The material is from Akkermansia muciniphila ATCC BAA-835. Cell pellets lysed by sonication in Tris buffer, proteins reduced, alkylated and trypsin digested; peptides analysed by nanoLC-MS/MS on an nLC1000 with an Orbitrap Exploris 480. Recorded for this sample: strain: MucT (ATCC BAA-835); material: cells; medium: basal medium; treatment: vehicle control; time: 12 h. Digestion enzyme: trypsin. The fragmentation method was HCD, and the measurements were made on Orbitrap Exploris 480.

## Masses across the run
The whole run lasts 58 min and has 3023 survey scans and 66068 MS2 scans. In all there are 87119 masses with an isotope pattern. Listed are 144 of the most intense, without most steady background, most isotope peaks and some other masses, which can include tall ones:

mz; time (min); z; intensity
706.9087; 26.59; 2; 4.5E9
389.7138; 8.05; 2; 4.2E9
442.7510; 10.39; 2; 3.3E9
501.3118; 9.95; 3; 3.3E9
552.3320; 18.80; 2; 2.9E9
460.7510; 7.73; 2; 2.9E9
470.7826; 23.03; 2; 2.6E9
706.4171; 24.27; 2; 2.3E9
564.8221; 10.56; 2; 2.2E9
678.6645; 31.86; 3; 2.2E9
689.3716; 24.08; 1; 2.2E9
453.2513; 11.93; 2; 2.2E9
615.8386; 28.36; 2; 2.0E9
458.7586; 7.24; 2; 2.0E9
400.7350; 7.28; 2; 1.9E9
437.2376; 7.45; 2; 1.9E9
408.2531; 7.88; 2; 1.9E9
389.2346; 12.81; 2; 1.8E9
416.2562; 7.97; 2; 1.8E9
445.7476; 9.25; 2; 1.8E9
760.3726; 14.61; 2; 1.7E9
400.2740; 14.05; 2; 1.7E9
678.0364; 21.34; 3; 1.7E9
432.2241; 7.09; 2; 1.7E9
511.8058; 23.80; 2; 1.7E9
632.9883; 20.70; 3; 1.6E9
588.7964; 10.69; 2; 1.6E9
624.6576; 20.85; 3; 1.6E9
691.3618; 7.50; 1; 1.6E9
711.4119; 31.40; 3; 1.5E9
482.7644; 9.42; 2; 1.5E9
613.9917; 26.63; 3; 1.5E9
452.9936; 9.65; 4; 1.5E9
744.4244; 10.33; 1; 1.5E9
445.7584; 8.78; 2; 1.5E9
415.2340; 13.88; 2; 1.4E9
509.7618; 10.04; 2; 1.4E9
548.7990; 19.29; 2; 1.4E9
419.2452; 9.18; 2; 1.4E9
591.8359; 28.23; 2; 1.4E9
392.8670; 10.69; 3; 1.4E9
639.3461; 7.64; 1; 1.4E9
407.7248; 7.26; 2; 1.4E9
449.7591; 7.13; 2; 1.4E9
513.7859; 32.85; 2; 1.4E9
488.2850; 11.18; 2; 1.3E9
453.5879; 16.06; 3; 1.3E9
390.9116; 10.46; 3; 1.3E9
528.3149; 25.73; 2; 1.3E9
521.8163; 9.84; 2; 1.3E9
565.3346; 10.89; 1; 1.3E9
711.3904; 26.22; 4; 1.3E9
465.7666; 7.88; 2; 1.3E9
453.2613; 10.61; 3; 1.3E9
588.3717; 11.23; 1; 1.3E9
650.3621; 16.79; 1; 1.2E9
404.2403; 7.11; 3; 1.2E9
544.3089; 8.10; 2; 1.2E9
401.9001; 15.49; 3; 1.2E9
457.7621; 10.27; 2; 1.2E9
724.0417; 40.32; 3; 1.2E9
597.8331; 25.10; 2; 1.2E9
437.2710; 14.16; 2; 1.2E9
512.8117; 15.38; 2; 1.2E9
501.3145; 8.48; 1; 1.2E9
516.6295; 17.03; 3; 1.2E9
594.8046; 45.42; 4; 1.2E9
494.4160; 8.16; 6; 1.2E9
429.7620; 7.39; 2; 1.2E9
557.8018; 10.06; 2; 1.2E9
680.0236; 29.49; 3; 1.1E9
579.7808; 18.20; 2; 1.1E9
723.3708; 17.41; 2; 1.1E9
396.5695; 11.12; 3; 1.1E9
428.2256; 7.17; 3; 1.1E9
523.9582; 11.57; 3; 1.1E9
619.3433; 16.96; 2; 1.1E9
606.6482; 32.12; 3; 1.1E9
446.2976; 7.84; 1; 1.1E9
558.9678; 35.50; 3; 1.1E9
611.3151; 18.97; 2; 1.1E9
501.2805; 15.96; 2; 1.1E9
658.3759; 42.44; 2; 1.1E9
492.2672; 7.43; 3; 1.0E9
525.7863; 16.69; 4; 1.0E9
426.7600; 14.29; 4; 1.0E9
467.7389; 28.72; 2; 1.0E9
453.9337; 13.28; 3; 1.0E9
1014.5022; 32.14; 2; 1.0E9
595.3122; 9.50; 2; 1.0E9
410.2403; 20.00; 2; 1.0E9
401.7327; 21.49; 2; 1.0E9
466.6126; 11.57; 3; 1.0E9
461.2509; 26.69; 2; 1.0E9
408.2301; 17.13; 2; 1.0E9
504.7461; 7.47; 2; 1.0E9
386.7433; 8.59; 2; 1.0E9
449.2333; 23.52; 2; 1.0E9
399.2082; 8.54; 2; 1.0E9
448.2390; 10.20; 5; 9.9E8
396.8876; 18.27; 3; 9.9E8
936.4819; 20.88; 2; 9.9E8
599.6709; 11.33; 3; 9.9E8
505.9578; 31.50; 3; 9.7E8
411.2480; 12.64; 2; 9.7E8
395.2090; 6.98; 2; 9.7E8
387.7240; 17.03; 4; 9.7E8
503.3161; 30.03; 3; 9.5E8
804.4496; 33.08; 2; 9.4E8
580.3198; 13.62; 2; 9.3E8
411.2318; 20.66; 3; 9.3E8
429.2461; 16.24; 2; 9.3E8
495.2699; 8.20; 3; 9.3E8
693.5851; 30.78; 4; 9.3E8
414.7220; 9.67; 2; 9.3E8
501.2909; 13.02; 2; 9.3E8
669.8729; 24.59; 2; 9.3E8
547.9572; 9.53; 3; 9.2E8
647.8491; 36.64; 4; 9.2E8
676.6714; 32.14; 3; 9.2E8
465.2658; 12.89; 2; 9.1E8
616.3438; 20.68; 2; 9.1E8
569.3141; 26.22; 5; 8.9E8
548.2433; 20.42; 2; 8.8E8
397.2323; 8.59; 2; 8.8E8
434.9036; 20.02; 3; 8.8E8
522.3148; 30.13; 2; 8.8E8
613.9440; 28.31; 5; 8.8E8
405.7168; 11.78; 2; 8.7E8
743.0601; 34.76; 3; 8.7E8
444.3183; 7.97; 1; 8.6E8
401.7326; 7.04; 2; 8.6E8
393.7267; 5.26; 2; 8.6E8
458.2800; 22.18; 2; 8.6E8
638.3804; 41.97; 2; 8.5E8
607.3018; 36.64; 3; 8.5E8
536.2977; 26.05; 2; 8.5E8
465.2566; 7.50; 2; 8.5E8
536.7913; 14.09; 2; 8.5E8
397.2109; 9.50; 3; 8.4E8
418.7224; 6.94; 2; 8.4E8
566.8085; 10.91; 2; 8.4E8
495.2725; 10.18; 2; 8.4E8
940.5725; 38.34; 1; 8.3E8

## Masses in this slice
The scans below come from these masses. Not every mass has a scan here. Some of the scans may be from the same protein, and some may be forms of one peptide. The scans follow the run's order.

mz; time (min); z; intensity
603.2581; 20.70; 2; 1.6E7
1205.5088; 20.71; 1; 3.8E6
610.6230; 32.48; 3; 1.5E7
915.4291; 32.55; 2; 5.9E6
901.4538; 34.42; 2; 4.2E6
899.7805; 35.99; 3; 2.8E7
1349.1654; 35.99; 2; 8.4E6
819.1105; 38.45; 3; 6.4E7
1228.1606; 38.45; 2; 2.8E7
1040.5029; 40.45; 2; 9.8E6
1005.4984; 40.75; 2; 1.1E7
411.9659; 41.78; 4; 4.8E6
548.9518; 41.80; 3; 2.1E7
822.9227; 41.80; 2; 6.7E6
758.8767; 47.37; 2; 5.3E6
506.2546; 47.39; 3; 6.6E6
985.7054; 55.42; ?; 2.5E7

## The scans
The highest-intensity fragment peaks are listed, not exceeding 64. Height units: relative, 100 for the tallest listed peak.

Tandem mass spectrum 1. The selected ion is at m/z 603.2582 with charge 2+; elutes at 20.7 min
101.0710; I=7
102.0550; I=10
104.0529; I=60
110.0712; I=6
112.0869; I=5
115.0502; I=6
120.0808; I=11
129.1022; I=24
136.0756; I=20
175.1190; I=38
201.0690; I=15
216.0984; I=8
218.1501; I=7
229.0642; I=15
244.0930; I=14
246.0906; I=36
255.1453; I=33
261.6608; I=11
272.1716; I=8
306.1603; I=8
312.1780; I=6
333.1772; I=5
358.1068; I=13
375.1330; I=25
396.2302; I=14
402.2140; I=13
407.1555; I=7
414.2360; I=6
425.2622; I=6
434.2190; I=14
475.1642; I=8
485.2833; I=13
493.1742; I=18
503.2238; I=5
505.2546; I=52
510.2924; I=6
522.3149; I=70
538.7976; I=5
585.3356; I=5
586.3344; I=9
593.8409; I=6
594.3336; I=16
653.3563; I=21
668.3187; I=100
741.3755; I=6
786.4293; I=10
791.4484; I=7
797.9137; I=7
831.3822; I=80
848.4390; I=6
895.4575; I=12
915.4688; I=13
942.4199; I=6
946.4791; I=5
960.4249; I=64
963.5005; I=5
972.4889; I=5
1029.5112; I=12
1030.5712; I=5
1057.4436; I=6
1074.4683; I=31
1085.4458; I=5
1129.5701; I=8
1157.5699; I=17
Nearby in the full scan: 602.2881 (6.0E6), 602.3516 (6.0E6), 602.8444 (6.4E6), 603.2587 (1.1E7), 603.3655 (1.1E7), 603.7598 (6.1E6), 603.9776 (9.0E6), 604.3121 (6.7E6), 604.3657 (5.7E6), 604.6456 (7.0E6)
Top candidate: MNEYYAQMR
Probability: 0.99
Source protein: Beta-galactosidase (Amuc_0771, B2UQ71)
Identified fragments: 668.3187 is y5; 831.3822 is y6; 960.4249 is y7; 104.0529 is imm. M; 505.2546 is y4; 175.1190 is y1; 246.0906 is b2; 1074.4683 is y8; 375.1330 is b3; 136.0756 is imm. Y; 229.0642 is b2-NH3; 244.0930 is int NE; 434.2190 is y3; 358.1068 is b3-NH3; 102.0550 is imm. E; 306.1603 is y2; 216.0984 is int NE-CO; 101.0710 is imm. Q; 407.1555 is int NEY; 1057.4436 is y8-NH3; 942.4199 is y7-H2O; 112.0869 is imm. R-NH3

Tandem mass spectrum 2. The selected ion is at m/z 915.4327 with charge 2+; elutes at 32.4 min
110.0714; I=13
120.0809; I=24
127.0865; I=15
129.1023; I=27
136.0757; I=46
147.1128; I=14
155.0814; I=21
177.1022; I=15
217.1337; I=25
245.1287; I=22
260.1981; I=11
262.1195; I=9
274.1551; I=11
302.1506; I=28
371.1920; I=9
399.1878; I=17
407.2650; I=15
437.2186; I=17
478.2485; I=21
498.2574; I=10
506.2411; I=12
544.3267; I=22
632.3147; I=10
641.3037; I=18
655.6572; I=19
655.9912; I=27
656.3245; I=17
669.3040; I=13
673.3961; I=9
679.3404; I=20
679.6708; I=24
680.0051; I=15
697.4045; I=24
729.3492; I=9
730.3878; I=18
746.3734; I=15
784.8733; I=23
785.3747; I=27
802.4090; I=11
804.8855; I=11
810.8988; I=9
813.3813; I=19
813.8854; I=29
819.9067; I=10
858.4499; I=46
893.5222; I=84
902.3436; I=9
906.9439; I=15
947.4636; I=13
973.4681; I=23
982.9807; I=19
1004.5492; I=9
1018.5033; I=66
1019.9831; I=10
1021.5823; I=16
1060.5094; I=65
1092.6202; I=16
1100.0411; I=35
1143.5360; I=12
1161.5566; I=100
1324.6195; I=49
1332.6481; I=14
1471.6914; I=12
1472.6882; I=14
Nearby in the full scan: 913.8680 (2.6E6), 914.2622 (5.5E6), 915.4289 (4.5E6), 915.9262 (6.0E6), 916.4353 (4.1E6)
Top candidate: GFGPFYTSDGAGEHFLK
Probability: 0.99
Source protein: Beta-galactosidase (Amuc_0771, B2UQ71)
Identified fragments: 1161.5566 is y11; 1060.5094 is y10; 1324.6195 is y12; 136.0757 is imm. Y; 858.4499 is y8; 813.8854 is y15^2+ isotope; 302.1506 is int FGP; 129.1023 is y1-H2O; 785.3747 is y14^2+ isotope; 217.1337 is int PF-CO; 120.0809 is imm. F; 784.8733 is y14^2+; 973.4681 is y9; 245.1287 is int PF; 544.3267 is y4; 478.2485 is a5; 155.0814 is int GP; 813.3813 is y15^2+; 730.3878 is y6; 407.2650 is y3; 177.1022 is a2; 127.0865 is int GP-CO; 147.1128 is y1; 1472.6882 is y13 isotope; 110.0714 is imm. H; 669.3040 is b6; 506.2411 is b5; 1471.6914 is y13; 1143.5360 is y11-H2O; 260.1981 is y2; 262.1195 is b3

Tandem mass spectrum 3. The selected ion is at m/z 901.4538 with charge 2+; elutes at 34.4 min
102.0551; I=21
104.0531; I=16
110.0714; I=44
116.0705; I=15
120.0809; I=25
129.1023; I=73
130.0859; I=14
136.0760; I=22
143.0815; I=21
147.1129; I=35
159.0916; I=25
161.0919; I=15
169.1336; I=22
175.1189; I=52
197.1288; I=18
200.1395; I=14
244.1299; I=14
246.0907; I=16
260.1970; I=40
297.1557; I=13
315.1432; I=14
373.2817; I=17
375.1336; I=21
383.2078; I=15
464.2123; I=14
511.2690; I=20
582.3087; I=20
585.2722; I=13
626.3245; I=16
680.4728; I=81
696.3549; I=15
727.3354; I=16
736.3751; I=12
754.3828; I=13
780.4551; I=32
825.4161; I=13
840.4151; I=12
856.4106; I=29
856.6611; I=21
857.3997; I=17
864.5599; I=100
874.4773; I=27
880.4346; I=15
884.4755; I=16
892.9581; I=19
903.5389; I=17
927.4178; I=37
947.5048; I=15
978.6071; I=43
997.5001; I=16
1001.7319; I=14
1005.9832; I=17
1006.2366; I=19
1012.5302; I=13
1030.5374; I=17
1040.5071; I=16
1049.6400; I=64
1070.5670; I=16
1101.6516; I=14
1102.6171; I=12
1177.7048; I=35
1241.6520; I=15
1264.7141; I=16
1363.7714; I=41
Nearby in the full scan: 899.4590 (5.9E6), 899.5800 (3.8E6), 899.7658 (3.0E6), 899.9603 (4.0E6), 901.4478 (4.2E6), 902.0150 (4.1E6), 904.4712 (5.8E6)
Compared with scan 1, this peptide measures about 596.39 Da heavier. Recurring here: that scan's b2 and b3. Moved by the same mass: that scan's y4 to 1101.6516 (y9 here), y5 to 1264.7141 (y10 here).
Top candidate: MNEYYAQMREIILK
Probability: 0.90
Source protein: Beta-galactosidase (Amuc_0771, B2UQ71)
Identified fragments: 129.1023 is y1-H2O; 260.1970 is y2; 147.1129 is y1; 136.0760 is imm. Y; 102.0551 is imm. E; 375.1336 is b3; 373.2817 is y3; 246.0907 is b2; 1264.7141 is y10; 104.0531 is imm. M; 130.0859 is y1-NH3; 1101.6516 is y9

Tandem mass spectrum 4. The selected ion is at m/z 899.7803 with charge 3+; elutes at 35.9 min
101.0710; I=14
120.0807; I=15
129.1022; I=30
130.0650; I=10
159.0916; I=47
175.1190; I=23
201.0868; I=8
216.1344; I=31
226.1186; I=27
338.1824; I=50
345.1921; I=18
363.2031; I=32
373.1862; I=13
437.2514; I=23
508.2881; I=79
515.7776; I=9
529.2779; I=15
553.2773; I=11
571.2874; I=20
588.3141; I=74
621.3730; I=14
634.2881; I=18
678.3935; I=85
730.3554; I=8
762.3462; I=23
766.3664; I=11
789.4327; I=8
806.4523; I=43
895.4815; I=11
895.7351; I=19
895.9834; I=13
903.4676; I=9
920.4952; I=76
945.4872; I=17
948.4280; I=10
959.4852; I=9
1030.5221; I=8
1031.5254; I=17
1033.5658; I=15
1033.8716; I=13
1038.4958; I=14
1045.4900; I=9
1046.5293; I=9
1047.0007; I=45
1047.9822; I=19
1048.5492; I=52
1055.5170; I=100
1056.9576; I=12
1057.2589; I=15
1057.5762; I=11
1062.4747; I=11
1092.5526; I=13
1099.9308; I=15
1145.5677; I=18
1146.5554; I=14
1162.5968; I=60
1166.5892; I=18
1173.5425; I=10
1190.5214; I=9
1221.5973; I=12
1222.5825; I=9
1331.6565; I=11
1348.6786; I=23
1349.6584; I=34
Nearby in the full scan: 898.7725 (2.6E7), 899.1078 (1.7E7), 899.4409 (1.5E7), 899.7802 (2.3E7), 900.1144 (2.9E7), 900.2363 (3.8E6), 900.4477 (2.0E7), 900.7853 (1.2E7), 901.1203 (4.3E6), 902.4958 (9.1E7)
Top candidate: SKFPQPPYFEQWNQNQGIAVYR
Probability: 0.99
Source protein: Beta-galactosidase (Amuc_0771, B2UQ71)
Identified fragments: 1055.5170 is y17^2+; 678.3935 is y6; 508.2881 is y4; 920.4952 is y8; 588.3141 is b5; 1162.5968 is y10; 1048.5492 is y9; 338.1824 is y2; 159.0916 is imm. W; 1047.0007 is y17-NH3^2+; 806.4523 is y7; 1349.6584 is b11; 363.2031 is b3; 216.1344 is b2; 226.1186 is int PQ; 175.1190 is y1; 762.3462 is int PPYFEQ; 437.2514 is y3; 1348.6786 is y11; 571.2874 is b5-NH3; 345.1921 is b3-H2O; 1145.5677 is y10-NH3; 634.2881 is int PPYFE; 945.4872 is b8; 1031.5254 is y9-NH3; 120.0807 is imm. F; 621.3730 is y5; 101.0710 is imm. Q; 1092.5526 is b9; 373.1862 is int FPQ; 1221.5973 is b10; 903.4676 is y8-NH3; 730.3554 is y12-NH3^2+; 789.4327 is y7-NH3

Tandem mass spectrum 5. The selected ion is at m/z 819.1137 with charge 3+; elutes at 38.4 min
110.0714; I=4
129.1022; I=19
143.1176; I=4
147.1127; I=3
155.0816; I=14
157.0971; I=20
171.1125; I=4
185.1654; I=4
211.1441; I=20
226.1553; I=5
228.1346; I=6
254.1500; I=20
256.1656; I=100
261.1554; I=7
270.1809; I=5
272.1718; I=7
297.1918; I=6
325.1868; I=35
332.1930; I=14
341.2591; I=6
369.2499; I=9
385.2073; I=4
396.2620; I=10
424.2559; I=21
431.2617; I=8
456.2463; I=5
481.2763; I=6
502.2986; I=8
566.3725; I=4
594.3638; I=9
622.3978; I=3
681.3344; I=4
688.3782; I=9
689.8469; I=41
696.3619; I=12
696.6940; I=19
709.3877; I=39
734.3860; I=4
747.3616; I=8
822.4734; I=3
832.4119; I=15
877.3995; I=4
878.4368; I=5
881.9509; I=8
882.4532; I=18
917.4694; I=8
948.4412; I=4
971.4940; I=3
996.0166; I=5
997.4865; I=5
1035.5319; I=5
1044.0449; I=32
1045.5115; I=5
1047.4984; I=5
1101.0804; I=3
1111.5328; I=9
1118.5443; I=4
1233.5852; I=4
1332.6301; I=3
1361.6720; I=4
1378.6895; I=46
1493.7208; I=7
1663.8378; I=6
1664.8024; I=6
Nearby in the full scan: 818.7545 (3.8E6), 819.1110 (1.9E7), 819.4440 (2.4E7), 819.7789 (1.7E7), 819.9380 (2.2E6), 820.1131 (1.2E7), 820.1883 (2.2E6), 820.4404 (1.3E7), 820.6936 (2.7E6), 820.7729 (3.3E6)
Top candidate: GVVLPGVAVGLDPGLNDGHWAVANK
Probability: 0.99
Source protein: Beta-galactosidase (Amuc_0771, B2UQ71)
Identified fragments: 256.1656 is b3; 1378.6895 is y13; 689.8469 is y13^2+; 325.1868 is int PGVA; 1044.0449 is y21^2+; 424.2559 is int PGVAV; 157.0971 is b2; 254.1500 is int PGV; 211.1441 is int LP; 129.1022 is a2; 882.4532 is y8; 832.4119 is y16^2+; 332.1930 is y3; 155.0816 is int PG; 1111.5328 is y10; 369.2499 is b4; 688.3782 is y6; 917.4694 is y18^2+; 502.2986 is y5; 881.9509 is y17^2+; 431.2617 is y4; 747.3616 is y14^2+; 261.1554 is y2; 1493.7208 is y14; 481.2763 is int PGVAVG; 228.1346 is int LN; 997.4865 is y9; 270.1809 is int VAV; 1035.5319 is y21-NH3^2+; 681.3344 is y13-NH3^2+; 385.2073 is int VGLD; 1361.6720 is y13-NH3; 171.1125 is int VA; 143.1176 is int VA-CO; 110.0714 is imm. H; 147.1127 is y1; 622.3978 is b7

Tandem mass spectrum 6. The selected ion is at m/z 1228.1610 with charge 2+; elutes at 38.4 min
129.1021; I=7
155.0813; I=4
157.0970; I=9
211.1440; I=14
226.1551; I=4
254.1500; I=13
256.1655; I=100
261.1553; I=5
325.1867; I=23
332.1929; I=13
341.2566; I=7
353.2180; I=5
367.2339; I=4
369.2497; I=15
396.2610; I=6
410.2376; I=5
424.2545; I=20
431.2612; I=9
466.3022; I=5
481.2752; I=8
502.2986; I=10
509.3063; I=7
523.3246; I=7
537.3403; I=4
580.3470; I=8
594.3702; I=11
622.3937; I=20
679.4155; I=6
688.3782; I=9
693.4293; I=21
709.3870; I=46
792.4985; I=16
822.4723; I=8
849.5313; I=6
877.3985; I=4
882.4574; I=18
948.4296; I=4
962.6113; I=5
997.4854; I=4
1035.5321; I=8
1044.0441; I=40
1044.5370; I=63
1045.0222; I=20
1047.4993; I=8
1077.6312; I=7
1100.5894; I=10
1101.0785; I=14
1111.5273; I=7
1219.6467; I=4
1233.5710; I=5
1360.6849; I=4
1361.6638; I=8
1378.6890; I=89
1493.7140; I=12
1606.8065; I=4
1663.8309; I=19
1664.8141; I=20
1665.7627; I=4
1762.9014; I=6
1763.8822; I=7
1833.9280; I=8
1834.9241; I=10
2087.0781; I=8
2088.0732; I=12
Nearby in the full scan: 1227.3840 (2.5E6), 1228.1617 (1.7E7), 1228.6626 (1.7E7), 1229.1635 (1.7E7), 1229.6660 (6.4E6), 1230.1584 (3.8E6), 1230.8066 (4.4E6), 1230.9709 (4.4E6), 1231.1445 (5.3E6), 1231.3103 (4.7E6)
Same neutral mass as scan 5, at another charge and at about the same time. Shared peaks include that scan's y5, y6, y8, y9, y10, y13, y14 and y21^2+.
Top candidate: GVVLPGVAVGLDPGLNDGHWAVANK
Probability: 0.99
Source protein: Beta-galactosidase (Amuc_0771, B2UQ71)
Identified fragments: 256.1655 is b3; 1378.6890 is y13; 1044.5370 is y21^2+ isotope; 1044.0441 is y21^2+; 325.1867 is int PGVA; 693.4293 is b8; 622.3937 is b7; 424.2545 is int PGVAV; 1663.8309 is y16; 882.4574 is y8; 792.4985 is b9; 369.2497 is b4; 211.1440 is int LP; 254.1500 is int PGV; 332.1929 is y3; 1493.7140 is y14; 2088.0732 is y21 isotope; 1834.9241 is y18 isotope; 502.2986 is y5; 1100.5894 is y22^2+; 157.0970 is b2; 688.3782 is y6; 431.2612 is y4; 1361.6638 is y13-NH3; 481.2752 is int PGVAVG; 1833.9280 is y18; 2087.0781 is y21; 1035.5321 is y21-NH3^2+; 129.1021 is a2; 341.2566 is a4; 1077.6312 is b12; 1111.5273 is y10; 523.3246 is b6; 1762.9014 is y17; 466.3022 is b5; 962.6113 is b11; 261.1553 is y2; 1219.6467 is prec-NH3^2+; 1360.6849 is y13-H2O; 155.0813 is int PG; 367.2339 is int VLPG; 997.4854 is y9; 1606.8065 is y15

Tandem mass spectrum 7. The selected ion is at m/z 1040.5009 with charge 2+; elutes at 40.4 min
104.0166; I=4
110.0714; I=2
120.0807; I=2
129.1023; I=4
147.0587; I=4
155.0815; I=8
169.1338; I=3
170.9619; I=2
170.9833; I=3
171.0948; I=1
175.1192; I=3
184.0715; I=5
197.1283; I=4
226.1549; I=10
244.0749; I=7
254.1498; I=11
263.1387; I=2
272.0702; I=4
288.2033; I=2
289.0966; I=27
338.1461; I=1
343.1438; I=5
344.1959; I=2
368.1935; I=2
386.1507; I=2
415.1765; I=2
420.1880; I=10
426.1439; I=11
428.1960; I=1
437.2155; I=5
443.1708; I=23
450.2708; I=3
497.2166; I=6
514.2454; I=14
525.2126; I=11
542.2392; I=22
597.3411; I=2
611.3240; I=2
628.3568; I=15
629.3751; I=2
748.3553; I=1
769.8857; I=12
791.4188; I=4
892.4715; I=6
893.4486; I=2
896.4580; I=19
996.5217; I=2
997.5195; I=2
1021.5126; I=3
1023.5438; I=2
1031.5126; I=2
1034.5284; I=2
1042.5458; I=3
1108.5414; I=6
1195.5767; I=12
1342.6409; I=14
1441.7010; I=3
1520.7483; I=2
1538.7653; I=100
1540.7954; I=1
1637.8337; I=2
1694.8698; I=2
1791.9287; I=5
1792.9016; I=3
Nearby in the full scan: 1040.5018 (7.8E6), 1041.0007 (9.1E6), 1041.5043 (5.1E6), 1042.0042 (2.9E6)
Top candidate: C(pam)NPGVPVFSSETYPGWLR
Probability: 0.70
Competing matches: other (0.30)
Source protein: Beta-galactosidase (Amuc_0771, B2UQ71), if the peptide is right
Identified fragments: 1538.7653 is y13; 289.0966 is b2; 443.1708 is b4; 542.2392 is b5; 896.4580 is y16^2+; 628.3568 is y5; 514.2454 is a5; 1342.6409 is y11; 1195.5767 is y10; 769.8857 is y13^2+; 426.1439 is b4-NH3; 525.2126 is b5-NH3; 254.1498 is int PGV; 155.0815 is int PG; 892.4715 is y7; 1108.5414 is y9; 272.0702 is b2-NH3; 147.0587 is a1; 791.4188 is y6; 197.1283 is int VP; 169.1338 is int VP-CO; 1021.5126 is y8; 1441.7010 is y12; 450.2708 is int PGVPV; 175.1192 is y1; 120.0807 is imm. F; 415.1765 is a4; 368.1935 is int NPGV; 1694.8698 is y15; 386.1507 is b3; 344.1959 is int PVF; 597.3411 is int PGVPVF; 1520.7483 is y13-H2O; 288.2033 is y2; 1637.8337 is y14

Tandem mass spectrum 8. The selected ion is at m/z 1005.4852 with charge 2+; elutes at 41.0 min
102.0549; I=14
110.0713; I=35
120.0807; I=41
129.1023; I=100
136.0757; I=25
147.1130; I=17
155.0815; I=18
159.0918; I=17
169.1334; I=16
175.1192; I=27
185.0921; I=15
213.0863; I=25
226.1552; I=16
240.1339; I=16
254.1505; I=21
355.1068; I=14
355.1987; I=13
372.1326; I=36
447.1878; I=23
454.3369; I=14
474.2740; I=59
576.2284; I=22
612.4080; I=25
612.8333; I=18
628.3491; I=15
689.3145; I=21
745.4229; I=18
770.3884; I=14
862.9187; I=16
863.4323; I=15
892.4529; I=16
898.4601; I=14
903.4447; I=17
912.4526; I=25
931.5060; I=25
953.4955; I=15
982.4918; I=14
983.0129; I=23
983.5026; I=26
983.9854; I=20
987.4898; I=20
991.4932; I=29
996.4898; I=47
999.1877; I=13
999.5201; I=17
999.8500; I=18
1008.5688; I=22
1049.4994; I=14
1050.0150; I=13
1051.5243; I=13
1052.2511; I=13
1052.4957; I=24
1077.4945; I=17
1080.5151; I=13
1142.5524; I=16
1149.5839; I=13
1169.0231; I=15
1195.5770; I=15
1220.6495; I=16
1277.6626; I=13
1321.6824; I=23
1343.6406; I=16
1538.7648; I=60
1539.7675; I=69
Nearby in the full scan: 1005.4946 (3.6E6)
Top candidate: CNPGVPVFSSETYPGWLR isolated at M+1
Probability: 0.70
Competing matches: other (0.30)
Source protein: Beta-galactosidase (Amuc_0771, B2UQ71), if the peptide is right
Identified fragments: 1539.7675 is y13 isotope; 1538.7648 is y13; 474.2740 is y3; 120.0807 is imm. F; 372.1326 is b4; 175.1192 is y1; 136.0757 is imm. Y; 254.1505 is int PGV; 159.0918 is imm. W; 892.4529 is y7; 1195.5770 is y10; 953.4955 is y17^2+; 628.3491 is y5; 355.1068 is b4-NH3; 102.0549 is imm. E

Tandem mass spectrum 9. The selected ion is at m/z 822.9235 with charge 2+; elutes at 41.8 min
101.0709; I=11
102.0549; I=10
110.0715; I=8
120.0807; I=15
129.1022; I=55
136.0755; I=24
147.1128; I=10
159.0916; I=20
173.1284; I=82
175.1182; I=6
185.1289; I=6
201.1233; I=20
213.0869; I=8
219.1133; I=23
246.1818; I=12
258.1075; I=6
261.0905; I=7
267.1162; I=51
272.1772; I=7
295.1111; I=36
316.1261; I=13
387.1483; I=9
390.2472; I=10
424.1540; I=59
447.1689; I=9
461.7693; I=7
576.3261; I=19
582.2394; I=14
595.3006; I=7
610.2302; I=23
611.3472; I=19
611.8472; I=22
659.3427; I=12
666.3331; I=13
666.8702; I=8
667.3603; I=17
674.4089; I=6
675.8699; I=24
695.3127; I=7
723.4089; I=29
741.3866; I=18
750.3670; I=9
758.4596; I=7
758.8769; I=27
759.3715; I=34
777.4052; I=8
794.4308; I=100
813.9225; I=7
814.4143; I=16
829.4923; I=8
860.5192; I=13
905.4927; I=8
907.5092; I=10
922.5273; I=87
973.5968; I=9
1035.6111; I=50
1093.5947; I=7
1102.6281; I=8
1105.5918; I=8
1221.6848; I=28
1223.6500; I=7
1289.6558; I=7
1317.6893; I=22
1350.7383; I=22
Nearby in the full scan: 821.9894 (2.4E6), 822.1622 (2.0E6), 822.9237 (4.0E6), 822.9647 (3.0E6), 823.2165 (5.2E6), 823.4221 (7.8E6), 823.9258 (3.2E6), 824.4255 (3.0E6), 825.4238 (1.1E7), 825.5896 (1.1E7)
Top candidate: YMEWLKAFWSRK
Probability: 0.99
Source protein: Beta-galactosidase (Amuc_0771, B2UQ71)
Identified fragments: 794.4308 is y6; 922.5273 is y7; 424.1540 is b3; 129.1022 is y1-H2O; 267.1162 is a2; 1035.6111 is y8; 295.1111 is b2; 1221.6848 is y9; 136.0755 is imm. Y; 675.8699 is y10^2+; 219.1133 is int AF; 610.2302 is b4; 611.8472 is y9^2+ isotope; 1350.7383 is y10; 159.0916 is imm. W; 611.3472 is y9^2+; 576.3261 is y4; 741.3866 is y11^2+; 667.3603 is y10-NH3^2+; 814.4143 is prec-NH3^2+; 120.0807 is imm. F; 582.2394 is a4; 102.0549 is imm. E; 147.1128 is y1; 390.2472 is y3; 447.1689 is int MEW; 905.4927 is y7-NH3; 777.4052 is y6-NH3; 666.8702 is y10-H2O^2+; 813.9225 is prec-H2O^2+; 261.0905 is int ME; 461.7693 is y7^2+

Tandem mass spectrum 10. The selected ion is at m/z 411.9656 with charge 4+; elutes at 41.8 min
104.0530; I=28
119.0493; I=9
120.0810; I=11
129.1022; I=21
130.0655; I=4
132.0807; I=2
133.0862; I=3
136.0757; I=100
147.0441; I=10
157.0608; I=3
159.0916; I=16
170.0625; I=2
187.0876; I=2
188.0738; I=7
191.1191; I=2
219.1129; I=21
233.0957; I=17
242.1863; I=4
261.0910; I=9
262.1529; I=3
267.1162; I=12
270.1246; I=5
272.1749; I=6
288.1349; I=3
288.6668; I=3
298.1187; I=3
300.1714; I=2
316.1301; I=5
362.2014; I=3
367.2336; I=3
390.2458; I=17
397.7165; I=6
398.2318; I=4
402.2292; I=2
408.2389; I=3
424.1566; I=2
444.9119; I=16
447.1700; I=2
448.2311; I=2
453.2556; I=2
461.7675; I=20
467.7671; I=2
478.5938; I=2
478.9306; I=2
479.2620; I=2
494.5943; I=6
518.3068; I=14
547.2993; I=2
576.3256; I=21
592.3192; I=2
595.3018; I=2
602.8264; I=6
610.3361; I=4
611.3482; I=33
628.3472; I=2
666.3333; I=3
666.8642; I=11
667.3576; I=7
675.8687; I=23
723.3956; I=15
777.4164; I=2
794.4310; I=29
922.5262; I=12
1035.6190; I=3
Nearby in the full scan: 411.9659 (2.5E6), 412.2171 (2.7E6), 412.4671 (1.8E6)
The same neutral mass as scan 9, at another charge and at about the same time. Shared peaks include that scan's y3, y4, y6, y7, y7^2+, y8, y9^2+ and y10^2+.
Top candidate: YMEWLKAFWSRK
Probability: 0.99
Source protein: Beta-galactosidase (Amuc_0771, B2UQ71)
Identified fragments: 136.0757 is imm. Y; 611.3482 is y9^2+; 794.4310 is y6; 104.0530 is imm. M; 675.8687 is y10^2+; 576.3256 is y4; 129.1022 is y1-H2O; 219.1129 is int AF; 461.7675 is y7^2+; 390.2458 is y3; 233.0957 is int ME-CO; 159.0916 is imm. W; 723.3956 is y5; 518.3068 is y8^2+; 922.5262 is y7; 267.1162 is a2; 120.0810 is imm. F; 666.8642 is y10-H2O^2+; 261.0910 is int ME; 667.3576 is y10-NH3^2+; 272.1749 is int WL-CO; 494.5943 is y11^3+; 397.7165 is y6^2+; 316.1301 is int EW; 242.1863 is int LK; 362.2014 is y5^2+; 1035.6190 is y8; 288.1349 is int EW-CO; 298.1187 is int EW-H2O; 288.6668 is y4^2+; 191.1191 is int AF-CO; 300.1714 is int WL; 447.1700 is int MEW; 424.1566 is b3; 453.2556 is y7-NH3^2+

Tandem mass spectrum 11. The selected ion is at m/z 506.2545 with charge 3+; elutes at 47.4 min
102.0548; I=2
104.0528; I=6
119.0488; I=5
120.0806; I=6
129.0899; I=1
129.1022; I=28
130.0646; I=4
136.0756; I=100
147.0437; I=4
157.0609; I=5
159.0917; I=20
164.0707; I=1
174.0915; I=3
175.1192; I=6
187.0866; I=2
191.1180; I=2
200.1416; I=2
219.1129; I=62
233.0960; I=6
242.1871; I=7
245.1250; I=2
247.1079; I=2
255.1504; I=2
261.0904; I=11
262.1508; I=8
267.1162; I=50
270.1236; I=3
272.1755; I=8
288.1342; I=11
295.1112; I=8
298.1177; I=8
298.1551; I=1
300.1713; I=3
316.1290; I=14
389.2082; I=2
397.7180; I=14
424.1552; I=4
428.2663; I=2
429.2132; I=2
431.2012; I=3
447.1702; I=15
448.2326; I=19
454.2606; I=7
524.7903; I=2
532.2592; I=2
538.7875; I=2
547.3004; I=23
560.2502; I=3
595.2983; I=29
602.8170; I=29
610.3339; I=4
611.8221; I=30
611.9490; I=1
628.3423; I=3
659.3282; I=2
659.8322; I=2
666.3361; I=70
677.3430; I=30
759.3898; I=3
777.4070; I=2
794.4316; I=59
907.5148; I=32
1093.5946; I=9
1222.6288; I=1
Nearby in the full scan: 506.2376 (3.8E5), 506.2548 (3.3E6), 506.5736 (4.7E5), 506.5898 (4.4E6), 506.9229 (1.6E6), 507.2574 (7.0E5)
Relative to scan 9, the neutral mass is about 128.09 Da lighter. Recurring here: that scan's b2 and b3. Shifted by that mass, divided by the ion's charge: that scan's y3 to 262.1508 (y2 here), y4 to 448.2326 (y3 here), y6 to 666.3361 (y5 here), y7 to 794.4316 (y6 here), y7^2+ to 397.7180 (y6^2+ here).
Top candidate: YMEWLKAFWSR
Probability: 0.99
Source protein: Beta-galactosidase (Amuc_0771, B2UQ71)
Identified fragments: 136.0756 is imm. Y; 666.3361 is y5; 219.1129 is int AF; 794.4316 is y6; 267.1162 is a2; 907.5148 is y7; 611.8221 is y9^2+; 677.3430 is y10^2+; 595.2983 is y4; 602.8170 is y9-H2O^2+; 547.3004 is y8^2+; 159.0917 is imm. W; 448.2326 is y3; 447.1702 is int MEW; 316.1290 is int EW; 397.7180 is y6^2+; 288.1342 is int EW-CO; 261.0904 is int ME; 1093.5946 is y8; 272.1755 is int WL-CO; 295.1112 is b2; 298.1177 is int EW-H2O; 262.1508 is y2; 242.1871 is int LK; 454.2606 is y7^2+; 175.1192 is y1; 233.0960 is int ME-CO; 104.0528 is imm. M; 120.0806 is imm. F; 424.1552 is b3; 300.1713 is int WL; 560.2502 is int MEWL; 431.2012 is y3-NH3; 538.7875 is y8-NH3^2+; 429.2132 is int EWL; 389.2082 is y6-NH3^2+; 102.0548 is imm. E; 191.1180 is int AF-CO; 245.1250 is y2-NH3; 777.4070 is y6-NH3; 428.2663 is int WLK; 298.1551 is y4^2+; 1222.6288 is y9

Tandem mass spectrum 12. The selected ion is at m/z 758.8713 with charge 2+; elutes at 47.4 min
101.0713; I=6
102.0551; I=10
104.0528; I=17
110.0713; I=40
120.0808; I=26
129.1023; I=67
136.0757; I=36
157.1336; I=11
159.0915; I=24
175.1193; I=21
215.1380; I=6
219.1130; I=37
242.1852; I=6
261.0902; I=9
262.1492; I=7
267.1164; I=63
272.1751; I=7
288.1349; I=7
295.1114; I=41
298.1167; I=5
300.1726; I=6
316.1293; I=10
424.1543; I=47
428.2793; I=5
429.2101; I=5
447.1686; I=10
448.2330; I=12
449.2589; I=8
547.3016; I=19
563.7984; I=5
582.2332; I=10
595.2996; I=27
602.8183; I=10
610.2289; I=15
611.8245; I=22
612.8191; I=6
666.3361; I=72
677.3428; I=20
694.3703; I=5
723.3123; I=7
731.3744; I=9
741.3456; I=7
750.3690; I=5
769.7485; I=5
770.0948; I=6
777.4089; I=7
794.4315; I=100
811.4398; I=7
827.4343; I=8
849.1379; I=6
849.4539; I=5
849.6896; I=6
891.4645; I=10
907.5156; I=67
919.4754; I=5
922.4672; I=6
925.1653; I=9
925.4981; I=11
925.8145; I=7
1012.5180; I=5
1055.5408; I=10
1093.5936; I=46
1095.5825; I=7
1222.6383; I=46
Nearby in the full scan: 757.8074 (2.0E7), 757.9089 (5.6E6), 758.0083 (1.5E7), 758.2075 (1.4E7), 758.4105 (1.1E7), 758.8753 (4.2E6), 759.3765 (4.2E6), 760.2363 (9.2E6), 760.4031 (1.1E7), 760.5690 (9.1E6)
The same neutral mass as scan 11, in a different charge state and at about the same time. Shared peaks include scan 11's y5, y6, y7, y8, y8^2+, y9, y9^2+ and y10^2+.
Top candidate: YMEWLKAFWSR
Probability: 0.90
Source protein: Beta-galactosidase (Amuc_0771, B2UQ71)
Identified fragments: 794.4315 is y6; 666.3361 is y5; 907.5156 is y7; 267.1164 is a2; 424.1543 is b3; 1222.6383 is y9; 1093.5936 is y8; 295.1114 is b2; 219.1130 is int AF; 136.0757 is imm. Y; 595.2996 is y4; 120.0808 is imm. F; 159.0915 is imm. W; 611.8245 is y9^2+; 175.1193 is y1; 677.3428 is y10^2+; 547.3016 is y8^2+; 104.0528 is imm. M; 610.2289 is b4; 448.2330 is y3; 447.1686 is int MEW; 602.8183 is y9-H2O^2+; 316.1293 is int EW; 102.0551 is imm. E; 261.0902 is int ME; 723.3123 is b5; 272.1751 is int WL-CO; 777.4089 is y6-NH3; 262.1492 is y2; 288.1349 is int EW-CO; 242.1852 is int LK; 300.1726 is int WL; 298.1167 is int EW-H2O

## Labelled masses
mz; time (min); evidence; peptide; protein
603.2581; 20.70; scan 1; MNEYYAQMR; Beta-galactosidase (B2UQ71)
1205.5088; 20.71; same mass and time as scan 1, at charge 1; MNEYYAQMR; Beta-galactosidase (B2UQ71)
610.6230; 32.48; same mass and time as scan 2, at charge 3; GFGPFYTSDGAGEHFLK; Beta-galactosidase (B2UQ71)
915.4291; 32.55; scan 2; GFGPFYTSDGAGEHFLK; Beta-galactosidase (B2UQ71)
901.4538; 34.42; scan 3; MNEYYAQMREIILK; Beta-galactosidase (B2UQ71)
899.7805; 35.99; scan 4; SKFPQPPYFEQWNQNQGIAVYR; Beta-galactosidase (B2UQ71)
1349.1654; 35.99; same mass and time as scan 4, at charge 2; SKFPQPPYFEQWNQNQGIAVYR; Beta-galactosidase (B2UQ71)
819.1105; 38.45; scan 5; GVVLPGVAVGLDPGLNDGHWAVANK; Beta-galactosidase (B2UQ71)
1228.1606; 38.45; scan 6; GVVLPGVAVGLDPGLNDGHWAVANK; Beta-galactosidase (B2UQ71)
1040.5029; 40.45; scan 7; C(pam)NPGVPVFSSETYPGWLR (uncertain); Beta-galactosidase (B2UQ71), if the peptide is right
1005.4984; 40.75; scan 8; CNPGVPVFSSETYPGWLR isolated at M+1 (uncertain); Beta-galactosidase (B2UQ71), if the peptide is right
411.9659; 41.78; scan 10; YMEWLKAFWSRK; Beta-galactosidase (B2UQ71)
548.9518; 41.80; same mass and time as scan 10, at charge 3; YMEWLKAFWSRK; Beta-galactosidase (B2UQ71)
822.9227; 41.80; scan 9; YMEWLKAFWSRK; Beta-galactosidase (B2UQ71)
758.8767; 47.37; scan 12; YMEWLKAFWSR; Beta-galactosidase (B2UQ71)
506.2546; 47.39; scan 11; YMEWLKAFWSR; Beta-galactosidase (B2UQ71)
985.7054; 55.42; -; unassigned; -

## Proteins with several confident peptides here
- Scans 1, 2, 3, 4, 5, 6, 9, 10, 11 and 12: 7 peptides of Beta-galactosidase (Amuc_0771, B2UQ71). These scans cover residues 215-268, 357-370 and 411-432 of its 643 residues. Scans 7 and 8 may belong here too.